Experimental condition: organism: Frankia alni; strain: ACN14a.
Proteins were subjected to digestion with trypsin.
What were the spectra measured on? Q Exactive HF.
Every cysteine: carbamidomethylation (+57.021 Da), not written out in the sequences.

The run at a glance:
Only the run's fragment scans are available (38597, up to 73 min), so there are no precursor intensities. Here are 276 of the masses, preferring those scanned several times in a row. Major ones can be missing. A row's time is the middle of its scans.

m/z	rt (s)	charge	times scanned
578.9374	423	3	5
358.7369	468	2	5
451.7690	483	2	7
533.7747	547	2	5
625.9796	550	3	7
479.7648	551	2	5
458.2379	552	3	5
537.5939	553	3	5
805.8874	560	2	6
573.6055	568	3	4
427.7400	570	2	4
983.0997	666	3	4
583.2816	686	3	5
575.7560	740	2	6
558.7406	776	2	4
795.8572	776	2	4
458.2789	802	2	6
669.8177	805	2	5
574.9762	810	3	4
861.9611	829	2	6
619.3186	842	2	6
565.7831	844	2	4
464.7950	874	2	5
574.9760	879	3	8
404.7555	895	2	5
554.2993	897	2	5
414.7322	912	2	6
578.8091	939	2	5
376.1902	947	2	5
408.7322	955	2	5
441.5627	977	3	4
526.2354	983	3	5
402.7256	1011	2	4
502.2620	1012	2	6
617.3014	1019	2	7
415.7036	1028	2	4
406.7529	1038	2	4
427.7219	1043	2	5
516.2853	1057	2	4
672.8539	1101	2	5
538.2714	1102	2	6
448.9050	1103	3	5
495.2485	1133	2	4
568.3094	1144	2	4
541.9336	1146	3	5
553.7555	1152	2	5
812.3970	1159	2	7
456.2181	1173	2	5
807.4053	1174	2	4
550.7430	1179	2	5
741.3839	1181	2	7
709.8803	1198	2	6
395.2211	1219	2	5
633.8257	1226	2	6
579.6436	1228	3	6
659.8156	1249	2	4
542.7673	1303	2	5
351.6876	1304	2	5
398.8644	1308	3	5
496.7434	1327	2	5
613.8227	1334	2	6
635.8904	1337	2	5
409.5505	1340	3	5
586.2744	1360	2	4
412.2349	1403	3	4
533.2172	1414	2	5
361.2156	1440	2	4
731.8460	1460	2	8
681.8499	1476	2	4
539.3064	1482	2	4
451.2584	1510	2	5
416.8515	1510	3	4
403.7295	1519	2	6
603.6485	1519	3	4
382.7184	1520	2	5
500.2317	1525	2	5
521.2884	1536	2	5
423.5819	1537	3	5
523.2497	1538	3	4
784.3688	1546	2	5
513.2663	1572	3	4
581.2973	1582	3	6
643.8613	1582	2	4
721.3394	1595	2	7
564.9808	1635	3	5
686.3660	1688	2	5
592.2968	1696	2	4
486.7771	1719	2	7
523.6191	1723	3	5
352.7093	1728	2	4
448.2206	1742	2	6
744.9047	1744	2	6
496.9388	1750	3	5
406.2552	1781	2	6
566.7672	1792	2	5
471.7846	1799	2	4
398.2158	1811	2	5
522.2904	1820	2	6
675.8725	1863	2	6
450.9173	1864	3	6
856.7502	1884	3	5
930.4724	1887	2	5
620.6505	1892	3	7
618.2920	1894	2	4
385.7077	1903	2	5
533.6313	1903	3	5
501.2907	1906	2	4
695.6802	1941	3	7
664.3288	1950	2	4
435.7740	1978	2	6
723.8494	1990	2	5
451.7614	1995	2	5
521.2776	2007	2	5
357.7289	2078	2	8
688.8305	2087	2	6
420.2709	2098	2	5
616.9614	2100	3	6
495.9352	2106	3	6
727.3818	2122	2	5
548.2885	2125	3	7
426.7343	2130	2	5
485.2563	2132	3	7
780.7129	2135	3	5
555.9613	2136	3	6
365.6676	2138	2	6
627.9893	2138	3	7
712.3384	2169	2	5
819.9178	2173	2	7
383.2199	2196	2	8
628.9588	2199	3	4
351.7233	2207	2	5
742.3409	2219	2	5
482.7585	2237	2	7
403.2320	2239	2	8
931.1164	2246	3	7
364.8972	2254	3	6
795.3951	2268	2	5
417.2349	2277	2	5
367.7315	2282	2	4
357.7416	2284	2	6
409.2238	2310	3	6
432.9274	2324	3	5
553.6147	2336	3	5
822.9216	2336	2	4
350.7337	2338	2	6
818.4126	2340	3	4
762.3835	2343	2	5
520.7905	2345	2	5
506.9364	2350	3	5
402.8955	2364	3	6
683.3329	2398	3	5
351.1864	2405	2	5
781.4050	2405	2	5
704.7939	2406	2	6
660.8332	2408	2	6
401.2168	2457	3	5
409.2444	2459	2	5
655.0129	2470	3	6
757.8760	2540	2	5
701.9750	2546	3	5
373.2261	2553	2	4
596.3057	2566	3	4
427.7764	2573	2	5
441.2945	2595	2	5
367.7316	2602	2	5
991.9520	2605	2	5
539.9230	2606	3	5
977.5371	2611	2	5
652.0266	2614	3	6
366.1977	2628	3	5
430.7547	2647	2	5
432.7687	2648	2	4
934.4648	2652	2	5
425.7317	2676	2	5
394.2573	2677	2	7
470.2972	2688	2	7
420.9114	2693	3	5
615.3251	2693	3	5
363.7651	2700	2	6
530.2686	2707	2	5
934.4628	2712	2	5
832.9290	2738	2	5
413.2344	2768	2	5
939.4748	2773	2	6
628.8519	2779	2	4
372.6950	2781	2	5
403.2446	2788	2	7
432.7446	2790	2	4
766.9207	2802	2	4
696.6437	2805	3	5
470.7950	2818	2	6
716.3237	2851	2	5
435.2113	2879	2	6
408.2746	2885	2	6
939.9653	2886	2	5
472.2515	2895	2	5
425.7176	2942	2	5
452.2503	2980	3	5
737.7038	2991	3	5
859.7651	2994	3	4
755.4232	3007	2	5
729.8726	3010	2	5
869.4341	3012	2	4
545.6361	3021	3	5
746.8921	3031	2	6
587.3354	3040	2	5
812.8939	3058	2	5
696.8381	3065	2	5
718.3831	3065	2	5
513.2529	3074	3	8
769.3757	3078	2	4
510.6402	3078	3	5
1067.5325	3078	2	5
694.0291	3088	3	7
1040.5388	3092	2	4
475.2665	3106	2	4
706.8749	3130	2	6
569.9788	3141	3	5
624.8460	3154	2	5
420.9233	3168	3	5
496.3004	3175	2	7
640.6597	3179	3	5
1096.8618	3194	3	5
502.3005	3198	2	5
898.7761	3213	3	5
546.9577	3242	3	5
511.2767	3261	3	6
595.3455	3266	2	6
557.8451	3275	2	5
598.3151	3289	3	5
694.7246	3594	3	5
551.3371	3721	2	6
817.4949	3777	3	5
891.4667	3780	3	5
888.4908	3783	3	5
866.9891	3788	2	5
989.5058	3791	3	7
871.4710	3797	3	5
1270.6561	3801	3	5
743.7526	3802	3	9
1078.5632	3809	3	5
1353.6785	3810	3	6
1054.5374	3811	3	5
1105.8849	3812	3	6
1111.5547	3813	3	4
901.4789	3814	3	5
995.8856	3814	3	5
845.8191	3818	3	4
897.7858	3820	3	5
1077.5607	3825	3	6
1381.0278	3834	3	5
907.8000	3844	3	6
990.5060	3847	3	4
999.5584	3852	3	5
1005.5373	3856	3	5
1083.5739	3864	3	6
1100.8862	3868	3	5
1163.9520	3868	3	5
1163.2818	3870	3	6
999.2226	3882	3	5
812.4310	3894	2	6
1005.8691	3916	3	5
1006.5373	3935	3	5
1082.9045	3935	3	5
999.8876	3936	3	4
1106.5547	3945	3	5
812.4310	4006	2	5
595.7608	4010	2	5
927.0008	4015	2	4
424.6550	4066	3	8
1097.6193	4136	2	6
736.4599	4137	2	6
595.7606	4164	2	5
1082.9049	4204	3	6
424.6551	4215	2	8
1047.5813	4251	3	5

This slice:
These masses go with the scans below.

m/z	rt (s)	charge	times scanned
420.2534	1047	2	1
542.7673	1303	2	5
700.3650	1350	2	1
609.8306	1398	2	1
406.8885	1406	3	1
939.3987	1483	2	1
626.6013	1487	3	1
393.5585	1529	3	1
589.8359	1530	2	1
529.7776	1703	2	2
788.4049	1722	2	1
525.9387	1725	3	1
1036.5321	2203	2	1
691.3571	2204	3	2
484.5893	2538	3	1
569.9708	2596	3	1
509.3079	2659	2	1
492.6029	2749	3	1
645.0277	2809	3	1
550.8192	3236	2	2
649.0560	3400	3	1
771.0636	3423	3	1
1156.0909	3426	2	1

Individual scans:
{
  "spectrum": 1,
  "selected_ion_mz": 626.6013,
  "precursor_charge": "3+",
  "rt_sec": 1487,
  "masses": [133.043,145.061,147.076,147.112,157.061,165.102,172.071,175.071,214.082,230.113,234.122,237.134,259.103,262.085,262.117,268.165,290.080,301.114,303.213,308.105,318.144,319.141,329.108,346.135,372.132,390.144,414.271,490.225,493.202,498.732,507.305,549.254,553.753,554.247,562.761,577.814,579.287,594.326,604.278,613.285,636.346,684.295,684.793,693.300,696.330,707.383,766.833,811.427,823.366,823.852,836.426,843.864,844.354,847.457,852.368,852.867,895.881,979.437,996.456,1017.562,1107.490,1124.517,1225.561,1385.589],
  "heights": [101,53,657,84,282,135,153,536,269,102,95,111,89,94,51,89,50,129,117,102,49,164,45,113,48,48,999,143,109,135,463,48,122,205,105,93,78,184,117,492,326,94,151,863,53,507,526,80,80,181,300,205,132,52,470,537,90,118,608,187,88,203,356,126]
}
Matched peaks: 133.043 is immonium C(cam) | 145.061 is int. SG | 147.076 is a2 | 147.112 is y1 | 157.061 is b2-H2O | 172.071 is int. GN | 175.071 is b2 | 214.082 is b3-H2O | 230.113 is int. TQ | 234.122 is int. NF-CO | 259.103 is int. SGN | 262.085 is int. CT | 262.117 is int. NF | 290.080 is int. CE | 303.213 is y2 | 308.105 is int. FC | 319.141 is int. GNF | 329.108 is b4-NH3 | 346.135 is b4 | 372.132 is int. CTQ-H2O | 390.144 is int. CTQ | 493.202 is b5 | 498.732 is y8²⁺ | 507.305 is y4 | 553.753 is y9-H2O²⁺ | 554.247 is y9-NH3²⁺ | 562.761 is y9²⁺ | 604.278 is y10-H2O²⁺ | 613.285 is y10²⁺ | 636.346 is y5 | 684.295 is y11-H2O²⁺ | 684.793 is y11-NH3²⁺ | 693.300 is y11²⁺ | 707.383 is y6 | 766.833 is y12²⁺ | 823.852 is y13²⁺ | 836.426 is y7 | 852.368 is y14²⁺ | 852.867 is y14²⁺+i | 895.881 is y15²⁺ | 979.437 is y8-NH3 | 996.456 is y8 | 1107.490 is y9-NH3 | 1124.517 is y9 | 1225.561 is y10 | 1385.589 is y11
Likeliest peptide: SSGNFCTQCEAEGFRK (0.99)

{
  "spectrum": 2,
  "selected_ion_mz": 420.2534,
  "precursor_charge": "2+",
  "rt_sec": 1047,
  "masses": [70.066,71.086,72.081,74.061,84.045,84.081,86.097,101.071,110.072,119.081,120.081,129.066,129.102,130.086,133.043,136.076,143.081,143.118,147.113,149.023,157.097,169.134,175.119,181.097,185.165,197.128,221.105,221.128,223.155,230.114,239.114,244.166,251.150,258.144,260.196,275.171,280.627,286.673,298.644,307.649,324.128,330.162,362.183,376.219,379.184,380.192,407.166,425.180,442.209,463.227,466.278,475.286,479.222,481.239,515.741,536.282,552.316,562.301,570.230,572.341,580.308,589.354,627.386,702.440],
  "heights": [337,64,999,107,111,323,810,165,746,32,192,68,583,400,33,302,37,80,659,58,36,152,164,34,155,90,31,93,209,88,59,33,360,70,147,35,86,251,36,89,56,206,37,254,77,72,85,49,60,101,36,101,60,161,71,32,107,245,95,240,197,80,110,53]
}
Matched peaks: 72.081 is immonium V | 74.061 is immonium T | 84.045 is immonium E-H2O | 84.081 is immonium K-NH3 | 86.097 is immonium L/I | 110.072 is immonium H | 129.102 is y1-H2O | 130.086 is y1-NH3 | 147.113 is y1 | 223.155 is a2 | 251.150 is b2 | 260.196 is y2 | 362.183 is b3-H2O | 380.192 is b3 | 463.227 is b4-H2O | 481.239 is b4 | 552.316 is a5 | 562.301 is b5-H2O | 580.308 is b5 | 589.354 is y5 | 702.440 is y6
Likeliest peptide: HLETVIK (0.85) or something else (0.15)

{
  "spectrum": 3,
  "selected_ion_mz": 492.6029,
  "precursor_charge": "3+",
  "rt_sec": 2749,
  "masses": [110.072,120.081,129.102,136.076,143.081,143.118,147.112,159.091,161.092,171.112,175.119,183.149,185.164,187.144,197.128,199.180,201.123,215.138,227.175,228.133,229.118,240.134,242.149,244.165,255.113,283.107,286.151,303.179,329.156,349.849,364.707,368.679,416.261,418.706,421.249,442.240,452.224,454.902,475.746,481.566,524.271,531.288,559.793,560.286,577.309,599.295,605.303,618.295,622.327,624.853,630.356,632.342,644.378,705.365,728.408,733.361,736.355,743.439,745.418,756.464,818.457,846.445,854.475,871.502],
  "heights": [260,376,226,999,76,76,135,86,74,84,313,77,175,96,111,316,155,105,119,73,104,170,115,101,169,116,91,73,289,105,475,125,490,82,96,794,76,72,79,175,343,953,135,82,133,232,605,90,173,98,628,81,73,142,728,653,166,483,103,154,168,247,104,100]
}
Matched peaks: no ion series assigned
Likeliest peptide: unassigned

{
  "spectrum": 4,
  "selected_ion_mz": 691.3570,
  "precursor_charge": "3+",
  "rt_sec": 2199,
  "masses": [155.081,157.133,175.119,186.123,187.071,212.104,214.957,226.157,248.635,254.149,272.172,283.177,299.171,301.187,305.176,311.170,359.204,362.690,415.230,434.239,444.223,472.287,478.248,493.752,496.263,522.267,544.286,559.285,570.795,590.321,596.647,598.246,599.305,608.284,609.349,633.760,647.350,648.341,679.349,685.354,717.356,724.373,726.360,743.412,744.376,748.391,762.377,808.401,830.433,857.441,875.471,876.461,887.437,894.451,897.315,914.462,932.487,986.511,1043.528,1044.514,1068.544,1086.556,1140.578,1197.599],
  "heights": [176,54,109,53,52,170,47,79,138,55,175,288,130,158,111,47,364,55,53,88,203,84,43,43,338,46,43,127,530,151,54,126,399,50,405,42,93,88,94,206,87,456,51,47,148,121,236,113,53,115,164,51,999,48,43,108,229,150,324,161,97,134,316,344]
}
Matched peaks: 155.081 is int. GP | 175.119 is y1 | 187.071 is b2 | 212.104 is int. GPG | 248.635 is y4²⁺ | 254.149 is int. PGV | 272.172 is y2 | 299.171 is int. GAGI | 305.176 is y5²⁺ | 311.170 is int. GPGV | 359.204 is y3 | 362.690 is y6²⁺ | 444.223 is y7²⁺ | 478.248 is y4-H2O | 493.752 is y8²⁺ | 496.263 is y4 | 522.267 is y9²⁺ | 559.285 is b5-H2O | 570.795 is y10²⁺ | 599.305 is y11²⁺ | 609.349 is y5 | 648.341 is y19³⁺ | 685.354 is parent-H2O³⁺ | 724.373 is y6 | 744.376 is b8-H2O | 748.391 is y15²⁺ | 762.377 is b8 | 857.441 is b17²⁺ | 875.471 is b9 | 887.437 is y7 | 914.462 is b10-H2O | 932.487 is b10 | 986.511 is y8 | 1043.528 is y9 | 1068.544 is b12-H2O | 1086.556 is b12 | 1140.578 is y10 | 1197.599 is y11
Likeliest peptide: EGVKYGAGIGPGVYDIHSPR (0.99)

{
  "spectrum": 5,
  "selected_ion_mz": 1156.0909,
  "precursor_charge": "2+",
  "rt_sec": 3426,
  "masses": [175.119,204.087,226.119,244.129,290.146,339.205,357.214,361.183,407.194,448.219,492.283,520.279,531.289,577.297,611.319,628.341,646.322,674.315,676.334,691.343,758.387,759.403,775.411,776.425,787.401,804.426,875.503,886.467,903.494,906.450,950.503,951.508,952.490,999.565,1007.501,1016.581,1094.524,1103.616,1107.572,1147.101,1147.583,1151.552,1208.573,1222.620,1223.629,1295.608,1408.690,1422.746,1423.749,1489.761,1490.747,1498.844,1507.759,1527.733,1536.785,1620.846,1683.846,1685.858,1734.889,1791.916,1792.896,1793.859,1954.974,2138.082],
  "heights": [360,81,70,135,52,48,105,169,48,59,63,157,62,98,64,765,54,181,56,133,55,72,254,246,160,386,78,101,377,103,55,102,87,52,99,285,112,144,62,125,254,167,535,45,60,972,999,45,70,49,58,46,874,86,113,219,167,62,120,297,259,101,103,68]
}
Matched peaks: 175.119 is y1 | 226.119 is b2-H2O | 244.129 is b2 | 290.146 is y2 | 339.205 is b3-H2O | 357.214 is b3 | 361.183 is y3 | 448.219 is int. LYGN | 492.283 is a4 | 520.279 is b4 | 531.289 is y5 | 577.297 is b5 | 611.319 is y6-NH3 | 628.341 is y6 | 674.315 is b6-NH3 | 691.343 is b6 | 758.387 is y7-NH3 | 775.411 is y7 | 787.401 is b7-NH3 | 804.426 is b7 | 875.503 is a8 | 886.467 is b8-NH3 | 903.494 is b8 | 906.450 is y8 | 1007.501 is y9 | 1016.581 is b9 | 1094.524 is y10 | 1103.616 is b10 | 1147.583 is parent-NH3²⁺ | 1151.552 is y11 | 1208.573 is y12 | 1295.608 is y13 | 1408.690 is y14 | 1489.761 is y15-H2O | 1507.759 is y15 | 1536.785 is b15 | 1620.846 is y16 | 1683.846 is b16 | 1734.889 is y17 | 1791.916 is y18 | 1954.974 is y19
Likeliest peptide: KDLYGNIVLSGGSTMFPGIADR (0.99)

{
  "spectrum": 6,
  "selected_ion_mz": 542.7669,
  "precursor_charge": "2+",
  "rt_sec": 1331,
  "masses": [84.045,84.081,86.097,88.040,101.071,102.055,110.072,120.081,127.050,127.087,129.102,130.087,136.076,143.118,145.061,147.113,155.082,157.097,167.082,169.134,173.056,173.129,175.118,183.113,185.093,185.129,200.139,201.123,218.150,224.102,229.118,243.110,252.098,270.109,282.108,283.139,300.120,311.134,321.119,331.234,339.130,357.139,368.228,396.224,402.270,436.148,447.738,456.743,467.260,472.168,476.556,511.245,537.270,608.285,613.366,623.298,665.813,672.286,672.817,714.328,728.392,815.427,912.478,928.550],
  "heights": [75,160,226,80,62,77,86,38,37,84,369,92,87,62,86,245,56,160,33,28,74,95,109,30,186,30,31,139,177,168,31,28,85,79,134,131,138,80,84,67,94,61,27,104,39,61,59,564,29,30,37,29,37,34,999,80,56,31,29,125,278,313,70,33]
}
Matched peaks: 84.081 is immonium K-NH3 | 86.097 is immonium L/I | 88.040 is a1 | 127.087 is int. GP-CO | 129.102 is y1-H2O | 130.087 is y1-NH3 | 145.061 is a2 | 147.113 is y1 | 155.082 is int. GP | 157.097 is int. PS-CO | 167.082 is int. PS-H2O | 173.056 is b2 | 185.093 is int. PS | 185.129 is int. AL | 200.139 is y2-H2O | 201.123 is y2-NH3 | 218.150 is y2 | 252.098 is b3-H2O | 270.109 is b3 | 282.108 is int. PSD-H2O | 283.139 is int. PNA | 300.120 is int. PSD | 331.234 is y3 | 339.130 is b4-H2O | 357.139 is b4 | 396.224 is int. PNAL | 402.270 is y4 | 447.738 is y9-H2O²⁺ | 456.743 is y9²⁺ | 467.260 is int. PNALA | 472.168 is b5 | 613.366 is y6 | 728.392 is y7 | 815.427 is y8 | 912.478 is y9
Likeliest peptide: DGPSDPNALAK (0.99)

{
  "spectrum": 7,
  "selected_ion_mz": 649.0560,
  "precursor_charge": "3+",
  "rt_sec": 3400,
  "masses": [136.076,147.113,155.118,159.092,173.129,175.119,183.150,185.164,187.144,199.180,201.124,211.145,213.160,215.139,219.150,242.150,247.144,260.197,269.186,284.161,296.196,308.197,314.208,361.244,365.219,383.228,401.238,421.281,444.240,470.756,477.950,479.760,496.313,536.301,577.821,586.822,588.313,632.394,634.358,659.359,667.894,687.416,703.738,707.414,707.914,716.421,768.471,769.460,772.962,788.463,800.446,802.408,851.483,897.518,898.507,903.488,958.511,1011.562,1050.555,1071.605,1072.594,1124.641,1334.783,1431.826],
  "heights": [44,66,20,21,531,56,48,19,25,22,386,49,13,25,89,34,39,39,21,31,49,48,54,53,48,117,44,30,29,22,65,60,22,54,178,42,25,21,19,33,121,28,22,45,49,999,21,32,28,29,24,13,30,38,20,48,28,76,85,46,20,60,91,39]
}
Matched peaks: 147.113 is y1 | 173.129 is a2 | 183.150 is int. LP-CO | 185.164 is int. VL-CO | 187.144 is int. IT-CO | 201.124 is b2 | 211.145 is int. LP | 213.160 is int. VL | 215.139 is int. IT | 260.197 is y2 | 296.196 is b3-H2O | 308.197 is int. LPP | 314.208 is b3 | 361.244 is y3 | 383.228 is b4-H2O | 401.238 is b4 | 421.281 is int. LPPI | 496.313 is b5-H2O | 632.394 is y6 | 667.894 is y13²⁺ | 707.414 is y14-H2O²⁺ | 707.914 is y14-NH3²⁺ | 716.421 is y14²⁺ | 769.460 is y7 | 772.962 is y15²⁺ | 897.518 is y9 | 1011.562 is y10 | 1124.641 is y11 | 1334.783 is y13 | 1431.826 is y14
Likeliest peptide: TVLSLPPIINGAHSAITLK (0.99)

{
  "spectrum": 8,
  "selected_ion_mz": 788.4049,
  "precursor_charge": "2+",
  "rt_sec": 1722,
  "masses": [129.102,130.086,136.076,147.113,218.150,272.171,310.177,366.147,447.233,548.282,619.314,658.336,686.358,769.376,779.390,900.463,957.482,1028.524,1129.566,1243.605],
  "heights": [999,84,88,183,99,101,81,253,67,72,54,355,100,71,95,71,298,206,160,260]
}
Matched peaks: 129.102 is y1-H2O | 130.086 is y1-NH3 | 147.113 is y1 | 218.150 is y2 | 447.233 is b4 | 548.282 is b5 | 619.314 is b6 | 658.336 is y6 | 686.358 is y13²⁺ | 769.376 is y7-H2O | 779.390 is parent-H2O²⁺ | 900.463 is y8 | 957.482 is y9 | 1028.524 is y10 | 1129.566 is y11 | 1243.605 is y12
Likeliest peptide: GFKNTAGIEPEDVAK (0.99)

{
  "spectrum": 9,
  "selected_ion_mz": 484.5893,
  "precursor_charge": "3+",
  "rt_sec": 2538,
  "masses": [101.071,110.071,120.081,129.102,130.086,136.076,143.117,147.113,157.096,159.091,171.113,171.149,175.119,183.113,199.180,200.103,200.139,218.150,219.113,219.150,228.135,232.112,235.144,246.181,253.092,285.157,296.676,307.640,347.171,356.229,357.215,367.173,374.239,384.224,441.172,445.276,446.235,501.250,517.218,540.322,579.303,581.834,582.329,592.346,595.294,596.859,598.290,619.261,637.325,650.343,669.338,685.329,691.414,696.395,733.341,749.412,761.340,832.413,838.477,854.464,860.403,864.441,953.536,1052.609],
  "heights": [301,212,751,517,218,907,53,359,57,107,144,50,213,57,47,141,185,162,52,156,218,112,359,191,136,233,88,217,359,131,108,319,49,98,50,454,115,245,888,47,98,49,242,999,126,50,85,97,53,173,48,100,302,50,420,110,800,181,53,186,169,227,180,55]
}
Matched peaks: 101.071 is immonium Q | 120.081 is immonium F | 129.102 is y1-H2O | 130.086 is y1-NH3 | 147.113 is y1 | 200.103 is int. AQ | 200.139 is int. QV-CO | 219.113 is int. FA | 228.135 is int. QV | 246.181 is y2 | 296.676 is y5²⁺ | 307.640 is b6²⁺ | 347.171 is int. FAQ | 356.229 is y3-H2O | 357.215 is y3-NH3 | 374.239 is y3 | 445.276 is y4 | 517.218 is b5 | 592.346 is y5 | 691.414 is y6 | 733.341 is a7 | 761.340 is b7 | 832.413 is a8 | 838.477 is y7 | 860.403 is b8
Likeliest peptide: MRDGGPFVFAQVK (0.99)

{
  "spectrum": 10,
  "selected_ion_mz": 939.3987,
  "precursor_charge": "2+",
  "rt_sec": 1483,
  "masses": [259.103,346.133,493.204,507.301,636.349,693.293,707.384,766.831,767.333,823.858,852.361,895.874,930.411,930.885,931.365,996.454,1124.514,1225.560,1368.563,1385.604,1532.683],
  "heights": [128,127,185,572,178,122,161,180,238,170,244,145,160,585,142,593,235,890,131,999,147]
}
The same neutral mass as scan 1, at another charge and at about the same time. Recurring here: that scan's y9, y10, y11, y11²⁺, y12²⁺, y13²⁺, y14²⁺ and y15²⁺.
Matched peaks: 259.103 is int. SGN | 346.133 is b4 | 493.204 is b5 | 507.301 is y4 | 636.349 is y5 | 693.293 is y11²⁺ | 707.384 is y6 | 766.831 is y12²⁺ | 767.333 is y12²⁺+i | 823.858 is y13²⁺ | 852.361 is y14²⁺ | 895.874 is y15²⁺ | 930.411 is parent-H2O²⁺ | 930.885 is parent-NH3²⁺ | 996.454 is y8 | 1124.514 is y9 | 1225.560 is y10 | 1368.563 is y11-NH3 | 1385.604 is y11 | 1532.683 is y12
Likeliest peptide: SSGNFCTQCEAEGFRK (0.99)

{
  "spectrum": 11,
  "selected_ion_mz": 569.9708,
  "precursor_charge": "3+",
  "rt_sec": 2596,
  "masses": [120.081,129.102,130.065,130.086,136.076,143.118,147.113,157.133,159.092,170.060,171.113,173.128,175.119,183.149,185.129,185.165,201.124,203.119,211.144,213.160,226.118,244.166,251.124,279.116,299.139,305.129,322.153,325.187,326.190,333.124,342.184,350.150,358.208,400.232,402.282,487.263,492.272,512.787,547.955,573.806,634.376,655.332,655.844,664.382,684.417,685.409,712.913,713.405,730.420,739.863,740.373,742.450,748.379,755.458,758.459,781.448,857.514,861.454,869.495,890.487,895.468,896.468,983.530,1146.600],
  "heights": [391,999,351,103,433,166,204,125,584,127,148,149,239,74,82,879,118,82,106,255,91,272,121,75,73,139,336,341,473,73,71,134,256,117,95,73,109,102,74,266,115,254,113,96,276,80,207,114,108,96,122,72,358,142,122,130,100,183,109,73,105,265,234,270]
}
Matched peaks: 129.102 is y1-H2O | 130.086 is y1-NH3 | 136.076 is immonium Y | 147.113 is y1 | 159.092 is immonium W | 185.165 is a2 | 213.160 is b2 | 358.208 is y3 | 492.272 is y9²⁺ | 573.806 is y10²⁺ | 655.332 is y11²⁺ | 684.417 is y6 | 739.863 is y12-NH3²⁺ | 748.379 is y12²⁺ | 755.458 is y7 | 869.495 is y8 | 983.530 is y9 | 1146.600 is y10
Likeliest peptide: LVWYYNNALGRPNK (0.99)

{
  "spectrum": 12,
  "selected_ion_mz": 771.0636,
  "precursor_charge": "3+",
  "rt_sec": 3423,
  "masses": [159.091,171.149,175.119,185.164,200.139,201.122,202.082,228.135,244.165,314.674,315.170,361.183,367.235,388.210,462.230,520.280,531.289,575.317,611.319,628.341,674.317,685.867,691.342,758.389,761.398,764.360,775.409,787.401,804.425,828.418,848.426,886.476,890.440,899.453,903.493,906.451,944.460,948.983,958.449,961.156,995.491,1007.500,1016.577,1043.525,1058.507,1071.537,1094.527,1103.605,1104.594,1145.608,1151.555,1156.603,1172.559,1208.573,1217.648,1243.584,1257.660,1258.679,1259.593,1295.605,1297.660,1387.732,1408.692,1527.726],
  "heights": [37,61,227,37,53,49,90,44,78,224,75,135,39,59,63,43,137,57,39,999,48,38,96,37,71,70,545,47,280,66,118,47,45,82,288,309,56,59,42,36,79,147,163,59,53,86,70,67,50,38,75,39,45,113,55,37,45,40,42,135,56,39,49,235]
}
Same neutral mass as scan 5, in a different charge state and at about the same time. Recurring here: scan 5's y7, y8, y9, y10, y11, y12, y13 and y14.
Matched peaks: 175.119 is y1 | 200.139 is int. NI-CO | 201.122 is int. LS | 202.082 is int. SGG | 228.135 is int. NI | 314.674 is y6²⁺ | 361.183 is y3 | 388.210 is y7²⁺ | 520.280 is b4 | 531.289 is y5 | 611.319 is y6-NH3 | 628.341 is y6 | 674.317 is b6-NH3 | 691.342 is b6 | 758.389 is y7-NH3 | 775.409 is y7 | 787.401 is b7-NH3 | 804.425 is b7 | 903.493 is b8 | 906.451 is y8 | 1007.500 is y9 | 1016.577 is b9 | 1094.527 is y10 | 1103.605 is b10 | 1151.555 is y11 | 1208.573 is y12 | 1217.648 is b12 | 1295.605 is y13 | 1387.732 is b14-H2O | 1408.692 is y14
Likeliest peptide: KDLYGNIVLSGGSTMFPGIADR (0.99)

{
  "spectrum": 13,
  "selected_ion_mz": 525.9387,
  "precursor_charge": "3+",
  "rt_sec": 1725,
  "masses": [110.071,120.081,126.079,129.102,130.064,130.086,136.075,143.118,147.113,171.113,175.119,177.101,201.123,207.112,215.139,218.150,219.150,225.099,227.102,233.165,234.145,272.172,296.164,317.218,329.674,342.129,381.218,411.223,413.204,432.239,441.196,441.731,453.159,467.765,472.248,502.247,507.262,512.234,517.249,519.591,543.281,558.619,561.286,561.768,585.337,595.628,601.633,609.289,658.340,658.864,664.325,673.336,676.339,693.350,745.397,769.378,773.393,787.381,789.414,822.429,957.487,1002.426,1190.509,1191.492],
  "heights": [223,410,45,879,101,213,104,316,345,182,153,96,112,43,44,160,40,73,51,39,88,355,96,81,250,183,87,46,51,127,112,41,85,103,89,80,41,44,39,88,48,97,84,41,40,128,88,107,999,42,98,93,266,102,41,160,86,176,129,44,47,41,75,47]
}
The same neutral mass as scan 8, in a different charge state and at about the same time. The peaks in common include that scan's y1, y2, y6 and y9.
Matched peaks: 120.081 is immonium F | 129.102 is y1-H2O | 130.086 is y1-NH3 | 143.118 is int. GI-CO | 147.113 is y1 | 171.113 is int. GI | 177.101 is a2 | 201.123 is y2-NH3 | 218.150 is y2 | 227.102 is int. EP | 317.218 is y3 | 329.674 is y6²⁺ | 342.129 is int. PED | 432.239 is y4 | 441.196 is int. PEDV | 441.731 is y8-H2O²⁺ | 512.234 is int. PEDVA | 543.281 is y5-H2O | 561.286 is y5 | 658.340 is y6 | 676.339 is b7 | 769.378 is y7-H2O | 787.381 is y7 | 957.487 is y9
Likeliest peptide: GFKNTAGIEPEDVAK (0.99)

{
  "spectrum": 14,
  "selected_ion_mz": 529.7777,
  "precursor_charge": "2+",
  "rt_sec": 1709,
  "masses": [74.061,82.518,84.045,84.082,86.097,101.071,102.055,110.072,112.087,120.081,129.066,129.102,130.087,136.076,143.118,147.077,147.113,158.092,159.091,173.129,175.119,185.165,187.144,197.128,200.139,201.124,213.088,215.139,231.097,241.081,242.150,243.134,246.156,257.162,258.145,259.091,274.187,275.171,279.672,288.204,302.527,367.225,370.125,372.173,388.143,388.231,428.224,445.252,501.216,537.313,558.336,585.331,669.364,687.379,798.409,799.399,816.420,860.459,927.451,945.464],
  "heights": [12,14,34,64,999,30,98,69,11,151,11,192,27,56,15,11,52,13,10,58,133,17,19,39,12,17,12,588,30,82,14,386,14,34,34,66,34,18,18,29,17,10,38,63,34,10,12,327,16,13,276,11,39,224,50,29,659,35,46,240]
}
Matched peaks: 84.045 is immonium E-H2O | 86.097 is immonium L/I | 102.055 is immonium E | 112.087 is immonium R-NH3 | 158.092 is y1-NH3 | 175.119 is y1 | 215.139 is a2 | 231.097 is int. EE-CO | 241.081 is int. EE-H2O | 243.134 is b2 | 257.162 is y2-NH3 | 259.091 is int. EE | 274.187 is y2 | 279.672 is y5²⁺ | 372.173 is b3 | 388.231 is y3 | 428.224 is y4-NH3 | 445.252 is y4 | 501.216 is b4 | 558.336 is y5 | 669.364 is y6-H2O | 687.379 is y6 | 798.409 is y7-H2O | 799.399 is y7-NH3 | 816.420 is y7 | 927.451 is y8-H2O | 945.464 is y8
Likeliest peptide: IEEELGNVR (0.99)

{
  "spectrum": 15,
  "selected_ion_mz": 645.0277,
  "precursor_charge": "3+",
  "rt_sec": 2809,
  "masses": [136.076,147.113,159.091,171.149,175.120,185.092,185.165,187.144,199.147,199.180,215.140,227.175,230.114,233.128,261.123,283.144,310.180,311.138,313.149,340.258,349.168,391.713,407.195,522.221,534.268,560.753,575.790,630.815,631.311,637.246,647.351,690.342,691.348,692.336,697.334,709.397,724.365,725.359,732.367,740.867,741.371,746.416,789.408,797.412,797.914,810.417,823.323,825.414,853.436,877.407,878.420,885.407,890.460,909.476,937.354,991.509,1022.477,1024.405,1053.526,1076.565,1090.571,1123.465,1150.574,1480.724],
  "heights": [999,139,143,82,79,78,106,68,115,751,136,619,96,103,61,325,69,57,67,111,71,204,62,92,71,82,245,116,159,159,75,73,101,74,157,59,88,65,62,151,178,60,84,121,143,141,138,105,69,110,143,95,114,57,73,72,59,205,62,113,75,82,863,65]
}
Matched peaks: no ion series assigned
Likeliest peptide: no reliable match

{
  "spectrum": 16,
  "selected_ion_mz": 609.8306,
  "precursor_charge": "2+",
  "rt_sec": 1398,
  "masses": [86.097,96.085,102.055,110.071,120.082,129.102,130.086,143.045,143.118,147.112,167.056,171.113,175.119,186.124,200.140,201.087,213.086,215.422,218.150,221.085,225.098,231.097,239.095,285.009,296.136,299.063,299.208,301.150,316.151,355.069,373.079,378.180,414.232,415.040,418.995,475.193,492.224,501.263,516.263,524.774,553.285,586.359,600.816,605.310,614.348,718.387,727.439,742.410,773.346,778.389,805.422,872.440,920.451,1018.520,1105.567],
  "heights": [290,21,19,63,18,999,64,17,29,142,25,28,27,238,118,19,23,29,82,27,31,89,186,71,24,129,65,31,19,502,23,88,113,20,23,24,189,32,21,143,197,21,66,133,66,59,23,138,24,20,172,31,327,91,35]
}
Matched peaks: 86.097 is immonium L/I | 129.102 is y1-H2O | 130.086 is y1-NH3 | 143.118 is a2 | 147.112 is y1 | 171.113 is b2 | 186.124 is int. GK | 200.140 is y2-H2O | 218.150 is y2 | 299.208 is b3 | 301.150 is int. GKD | 316.151 is int. DSL | 378.180 is y3 | 414.232 is b4 | 475.193 is y4-NH3 | 492.224 is y4 | 501.263 is b5 | 516.263 is y9-NH3²⁺ | 524.774 is y9²⁺ | 553.285 is y10²⁺ | 586.359 is a6 | 600.816 is parent-H2O²⁺ | 605.310 is y5 | 614.348 is b6 | 718.387 is y6 | 727.439 is b7 | 805.422 is y7 | 920.451 is y8 | 1105.567 is y10
Likeliest peptide: LGKDSLINCAK (0.99)

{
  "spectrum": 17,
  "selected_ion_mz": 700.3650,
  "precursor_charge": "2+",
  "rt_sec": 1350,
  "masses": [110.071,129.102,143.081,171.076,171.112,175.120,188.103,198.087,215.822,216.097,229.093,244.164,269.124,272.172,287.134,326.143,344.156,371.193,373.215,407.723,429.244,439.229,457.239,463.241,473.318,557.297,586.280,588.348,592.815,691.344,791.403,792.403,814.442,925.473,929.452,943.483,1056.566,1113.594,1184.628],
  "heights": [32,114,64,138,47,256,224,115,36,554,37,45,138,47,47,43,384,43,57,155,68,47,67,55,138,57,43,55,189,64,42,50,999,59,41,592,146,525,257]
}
Matched peaks: 171.112 is int. GI | 175.120 is y1 | 188.103 is a2 | 198.087 is b2-H2O | 216.097 is b2 | 269.124 is b3-H2O | 287.134 is b3 | 326.143 is b4-H2O | 344.156 is b4 | 371.193 is int. AGIE | 407.723 is y7²⁺ | 429.244 is a5 | 439.229 is b5-H2O | 457.239 is b5 | 463.241 is y8-H2O²⁺ | 473.318 is y4 | 557.297 is y10²⁺ | 586.280 is b6 | 588.348 is y5 | 592.815 is y11²⁺ | 814.442 is y7 | 925.473 is y8-H2O | 943.483 is y8 | 1056.566 is y9 | 1113.594 is y10 | 1184.628 is y11
Likeliest peptide: NTAGIEPEDVAKR (0.99)

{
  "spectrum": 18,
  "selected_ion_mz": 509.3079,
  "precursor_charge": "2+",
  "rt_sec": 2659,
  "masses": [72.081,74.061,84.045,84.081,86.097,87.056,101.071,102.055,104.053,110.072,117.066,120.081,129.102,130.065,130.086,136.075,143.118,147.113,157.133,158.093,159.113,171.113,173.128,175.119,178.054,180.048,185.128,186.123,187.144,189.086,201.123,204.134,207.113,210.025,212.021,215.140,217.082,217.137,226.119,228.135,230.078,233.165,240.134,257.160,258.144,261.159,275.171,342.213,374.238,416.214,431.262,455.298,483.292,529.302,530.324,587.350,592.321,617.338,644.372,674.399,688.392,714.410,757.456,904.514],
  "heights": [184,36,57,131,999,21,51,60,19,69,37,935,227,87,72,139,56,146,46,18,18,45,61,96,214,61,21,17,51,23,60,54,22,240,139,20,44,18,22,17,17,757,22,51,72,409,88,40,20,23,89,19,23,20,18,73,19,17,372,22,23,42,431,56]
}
Matched peaks: 72.081 is immonium V | 84.045 is immonium Q-NH3 | 84.081 is immonium K-NH3 | 86.097 is immonium L/I | 101.071 is immonium Q | 120.081 is immonium F | 129.102 is y1-H2O | 130.086 is y1-NH3 | 143.118 is int. LG-CO | 147.113 is y1 | 171.113 is int. LG | 233.165 is a2 | 257.160 is y5-NH3²⁺ | 258.144 is y2-NH3 | 261.159 is b2 | 275.171 is y2 | 374.238 is b3 | 431.262 is b4 | 530.324 is y5 | 587.350 is b6 | 644.372 is b7 | 757.456 is y8 | 904.514 is y9
Likeliest peptide: LFLGGVGVQK (0.99)

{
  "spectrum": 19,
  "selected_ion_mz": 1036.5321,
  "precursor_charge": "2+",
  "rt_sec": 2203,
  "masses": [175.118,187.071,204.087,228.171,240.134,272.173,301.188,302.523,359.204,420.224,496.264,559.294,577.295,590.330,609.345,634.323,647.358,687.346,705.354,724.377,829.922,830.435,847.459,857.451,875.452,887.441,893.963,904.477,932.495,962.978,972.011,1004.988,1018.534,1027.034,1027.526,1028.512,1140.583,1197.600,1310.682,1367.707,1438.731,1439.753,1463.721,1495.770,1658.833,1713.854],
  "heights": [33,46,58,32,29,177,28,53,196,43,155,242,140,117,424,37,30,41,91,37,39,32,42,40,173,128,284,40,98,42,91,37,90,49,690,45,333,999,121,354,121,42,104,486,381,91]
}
Same neutral mass as scan 4, in a different charge state and at about the same time. Recurring here: that scan's y2, y3, y4, y5, y6, y7, y10 and y11.
Matched peaks: 175.118 is y1 | 187.071 is b2 | 228.171 is int. VK | 272.173 is y2 | 359.204 is y3 | 420.224 is int. KYGA | 496.264 is y4 | 559.294 is b5-H2O | 577.295 is b5 | 609.345 is y5 | 634.323 is b6 | 687.346 is b7-H2O | 705.354 is b7 | 724.377 is y6 | 829.922 is y16²⁺ | 857.451 is b9-H2O | 875.452 is b9 | 887.441 is y7 | 893.963 is y17²⁺ | 932.495 is b10 | 972.011 is y19²⁺ | 1027.526 is parent-H2O²⁺ | 1140.583 is y10 | 1197.600 is y11 | 1310.682 is y12 | 1367.707 is y13 | 1438.731 is y14 | 1463.721 is b15 | 1495.770 is y15 | 1658.833 is y16 | 1713.854 is b17
Likeliest peptide: EGVKYGAGIGPGVYDIHSPR (0.99)

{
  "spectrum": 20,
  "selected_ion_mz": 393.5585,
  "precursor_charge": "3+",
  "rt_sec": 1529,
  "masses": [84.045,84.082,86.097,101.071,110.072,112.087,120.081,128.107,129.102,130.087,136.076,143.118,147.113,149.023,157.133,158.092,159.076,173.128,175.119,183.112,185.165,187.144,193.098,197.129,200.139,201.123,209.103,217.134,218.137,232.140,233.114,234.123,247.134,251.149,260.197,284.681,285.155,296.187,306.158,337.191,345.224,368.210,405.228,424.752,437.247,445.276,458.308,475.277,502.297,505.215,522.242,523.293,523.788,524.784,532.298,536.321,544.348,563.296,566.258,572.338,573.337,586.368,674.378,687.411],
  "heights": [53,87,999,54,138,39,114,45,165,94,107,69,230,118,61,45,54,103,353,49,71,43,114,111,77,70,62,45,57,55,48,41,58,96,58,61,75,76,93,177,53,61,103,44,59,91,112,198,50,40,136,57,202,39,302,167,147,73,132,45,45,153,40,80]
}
Matched peaks: 84.082 is immonium K-NH3 | 86.097 is immonium L/I | 110.072 is immonium H | 129.102 is y1-H2O | 130.087 is y1-NH3 | 147.113 is y1 | 209.103 is b2 | 233.114 is b5²⁺ | 260.197 is y2 | 285.155 is int. VNA | 445.276 is y4 | 505.215 is b6-NH3 | 522.242 is b6 | 544.348 is y5
Likeliest peptide: HAANAGLVNALK (0.99)

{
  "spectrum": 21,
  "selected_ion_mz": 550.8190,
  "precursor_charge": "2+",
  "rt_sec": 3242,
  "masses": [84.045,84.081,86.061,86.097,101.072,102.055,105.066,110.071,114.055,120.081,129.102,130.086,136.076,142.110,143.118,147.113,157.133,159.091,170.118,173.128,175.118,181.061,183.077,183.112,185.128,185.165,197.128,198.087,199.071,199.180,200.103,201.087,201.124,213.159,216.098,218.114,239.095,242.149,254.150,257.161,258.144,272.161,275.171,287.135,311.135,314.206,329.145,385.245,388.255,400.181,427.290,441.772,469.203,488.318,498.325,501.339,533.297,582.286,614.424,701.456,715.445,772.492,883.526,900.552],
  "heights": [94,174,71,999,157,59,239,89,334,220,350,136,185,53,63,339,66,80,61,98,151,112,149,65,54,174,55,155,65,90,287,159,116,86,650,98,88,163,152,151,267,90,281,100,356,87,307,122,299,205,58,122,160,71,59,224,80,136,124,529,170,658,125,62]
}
Matched peaks: 84.045 is immonium Q-NH3 | 84.081 is immonium K-NH3 | 86.061 is a1 | 86.097 is immonium L/I | 101.072 is immonium Q | 114.055 is b1 | 129.102 is y1-H2O | 130.086 is y1-NH3 | 147.113 is y1 | 173.128 is int. SL-CO | 183.077 is b2-H2O | 183.112 is int. SL-H2O | 198.087 is int. SQ-H2O | 200.103 is int. QA | 201.087 is b2 | 201.124 is int. SL | 216.098 is int. SQ | 242.149 is int. LQ | 254.150 is int. ASL-H2O | 257.161 is y2-H2O | 258.144 is y2-NH3 | 272.161 is int. ASL | 275.171 is y2 | 287.135 is int. SQA | 311.135 is b3-H2O | 314.206 is int. SLL | 329.145 is b3 | 385.245 is int. ASLL | 388.255 is y3 | 400.181 is b4 | 427.290 is int. SLLL | 441.772 is y8-H2O²⁺ | 469.203 is b5-H2O | 501.339 is y4 | 582.286 is b6-H2O | 614.424 is y5 | 701.456 is y6 | 772.492 is y7 | 883.526 is y8-NH3 | 900.552 is y8
Likeliest peptide: [Acetyl]-ASQASLLLQK (0.99)

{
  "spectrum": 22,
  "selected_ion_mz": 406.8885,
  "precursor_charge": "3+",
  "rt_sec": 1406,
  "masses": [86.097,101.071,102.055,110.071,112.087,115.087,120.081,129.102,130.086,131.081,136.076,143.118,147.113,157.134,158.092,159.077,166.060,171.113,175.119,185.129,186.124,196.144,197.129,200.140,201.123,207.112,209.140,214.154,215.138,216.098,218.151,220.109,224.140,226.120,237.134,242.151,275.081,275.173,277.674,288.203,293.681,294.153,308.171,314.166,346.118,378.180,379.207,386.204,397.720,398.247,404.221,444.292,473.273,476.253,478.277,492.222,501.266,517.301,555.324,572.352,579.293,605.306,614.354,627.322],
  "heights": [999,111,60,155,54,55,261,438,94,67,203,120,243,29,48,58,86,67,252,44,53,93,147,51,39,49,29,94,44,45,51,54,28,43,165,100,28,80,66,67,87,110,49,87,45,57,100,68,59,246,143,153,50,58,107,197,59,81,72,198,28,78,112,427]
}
The same neutral mass as scan 16, at another charge and at about the same time. Recurring here: that scan's b2, b5, b6, y1, y2, y3, y4 and y5.
Matched peaks: 86.097 is immonium L/I | 129.102 is y1-H2O | 130.086 is y1-NH3 | 143.118 is a2 | 147.113 is y1 | 171.113 is b2 | 200.140 is y2-H2O | 201.123 is y2-NH3 | 218.151 is y2 | 346.118 is int. NCA | 378.180 is y3 | 473.273 is a5 | 492.222 is y4 | 501.266 is b5 | 605.306 is y5 | 614.354 is b6
Likeliest peptide: LGKDSLINCAK (0.99)

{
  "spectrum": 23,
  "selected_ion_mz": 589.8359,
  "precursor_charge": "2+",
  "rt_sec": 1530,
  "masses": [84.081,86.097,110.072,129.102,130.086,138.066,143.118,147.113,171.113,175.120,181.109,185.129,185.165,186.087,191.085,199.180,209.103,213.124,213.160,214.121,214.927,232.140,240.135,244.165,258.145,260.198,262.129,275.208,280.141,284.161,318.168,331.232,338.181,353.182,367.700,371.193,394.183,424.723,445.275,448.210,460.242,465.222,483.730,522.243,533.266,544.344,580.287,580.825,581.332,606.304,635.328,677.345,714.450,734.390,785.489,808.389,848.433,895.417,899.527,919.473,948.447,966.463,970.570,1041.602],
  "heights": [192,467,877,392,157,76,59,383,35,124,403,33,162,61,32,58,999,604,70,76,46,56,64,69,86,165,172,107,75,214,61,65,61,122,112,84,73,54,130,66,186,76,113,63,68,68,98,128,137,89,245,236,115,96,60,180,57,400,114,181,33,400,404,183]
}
The same neutral mass as scan 20, in a different charge state and at about the same time. The peaks in common include that scan's b2, b6, y1, y2, y4 and y5.
Matched peaks: 84.081 is immonium K-NH3 | 86.097 is immonium L/I | 110.072 is immonium H | 129.102 is y1-H2O | 130.086 is y1-NH3 | 143.118 is int. GL-CO | 147.113 is y1 | 171.113 is int. GL | 181.109 is a2 | 185.129 is int. AL | 185.165 is int. LV-CO | 186.087 is int. AN | 209.103 is b2 | 213.160 is int. LV | 214.121 is int. VN | 260.198 is y2 | 262.129 is b3-H2O | 280.141 is b3 | 318.168 is b7²⁺ | 331.232 is y3 | 367.700 is b8²⁺ | 394.183 is b4 | 424.723 is b9²⁺ | 445.275 is y4 | 460.242 is b10²⁺ | 465.222 is b5 | 522.243 is b6 | 544.344 is y5 | 580.825 is parent-H2O²⁺ | 581.332 is parent-H2O²⁺+i | 635.328 is b7 | 714.450 is y7 | 734.390 is b8 | 785.489 is y8 | 848.433 is b9 | 899.527 is y9 | 919.473 is b10 | 970.570 is y10 | 1041.602 is y11
Likeliest peptide: HAANAGLVNALK (0.99)

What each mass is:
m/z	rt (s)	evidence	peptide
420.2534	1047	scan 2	HLETVIK
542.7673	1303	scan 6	DGPSDPNALAK
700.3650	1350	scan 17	NTAGIEPEDVAKR
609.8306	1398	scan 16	LGKDSLINCAK
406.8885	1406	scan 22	LGKDSLINCAK
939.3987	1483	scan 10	SSGNFCTQCEAEGFRK
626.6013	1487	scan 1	SSGNFCTQCEAEGFRK
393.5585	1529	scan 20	HAANAGLVNALK
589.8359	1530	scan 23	HAANAGLVNALK
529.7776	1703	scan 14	IEEELGNVR
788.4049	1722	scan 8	GFKNTAGIEPEDVAK
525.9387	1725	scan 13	GFKNTAGIEPEDVAK
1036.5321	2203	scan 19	EGVKYGAGIGPGVYDIHSPR
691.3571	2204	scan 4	EGVKYGAGIGPGVYDIHSPR
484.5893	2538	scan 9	MRDGGPFVFAQVK
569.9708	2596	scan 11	LVWYYNNALGRPNK
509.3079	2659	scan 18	LFLGGVGVQK
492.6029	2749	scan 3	unknown
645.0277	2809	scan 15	unknown
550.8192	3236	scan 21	[Acetyl]-ASQASLLLQK
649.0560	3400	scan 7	TVLSLPPIINGAHSAITLK
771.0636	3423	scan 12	KDLYGNIVLSGGSTMFPGIADR
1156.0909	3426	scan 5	KDLYGNIVLSGGSTMFPGIADR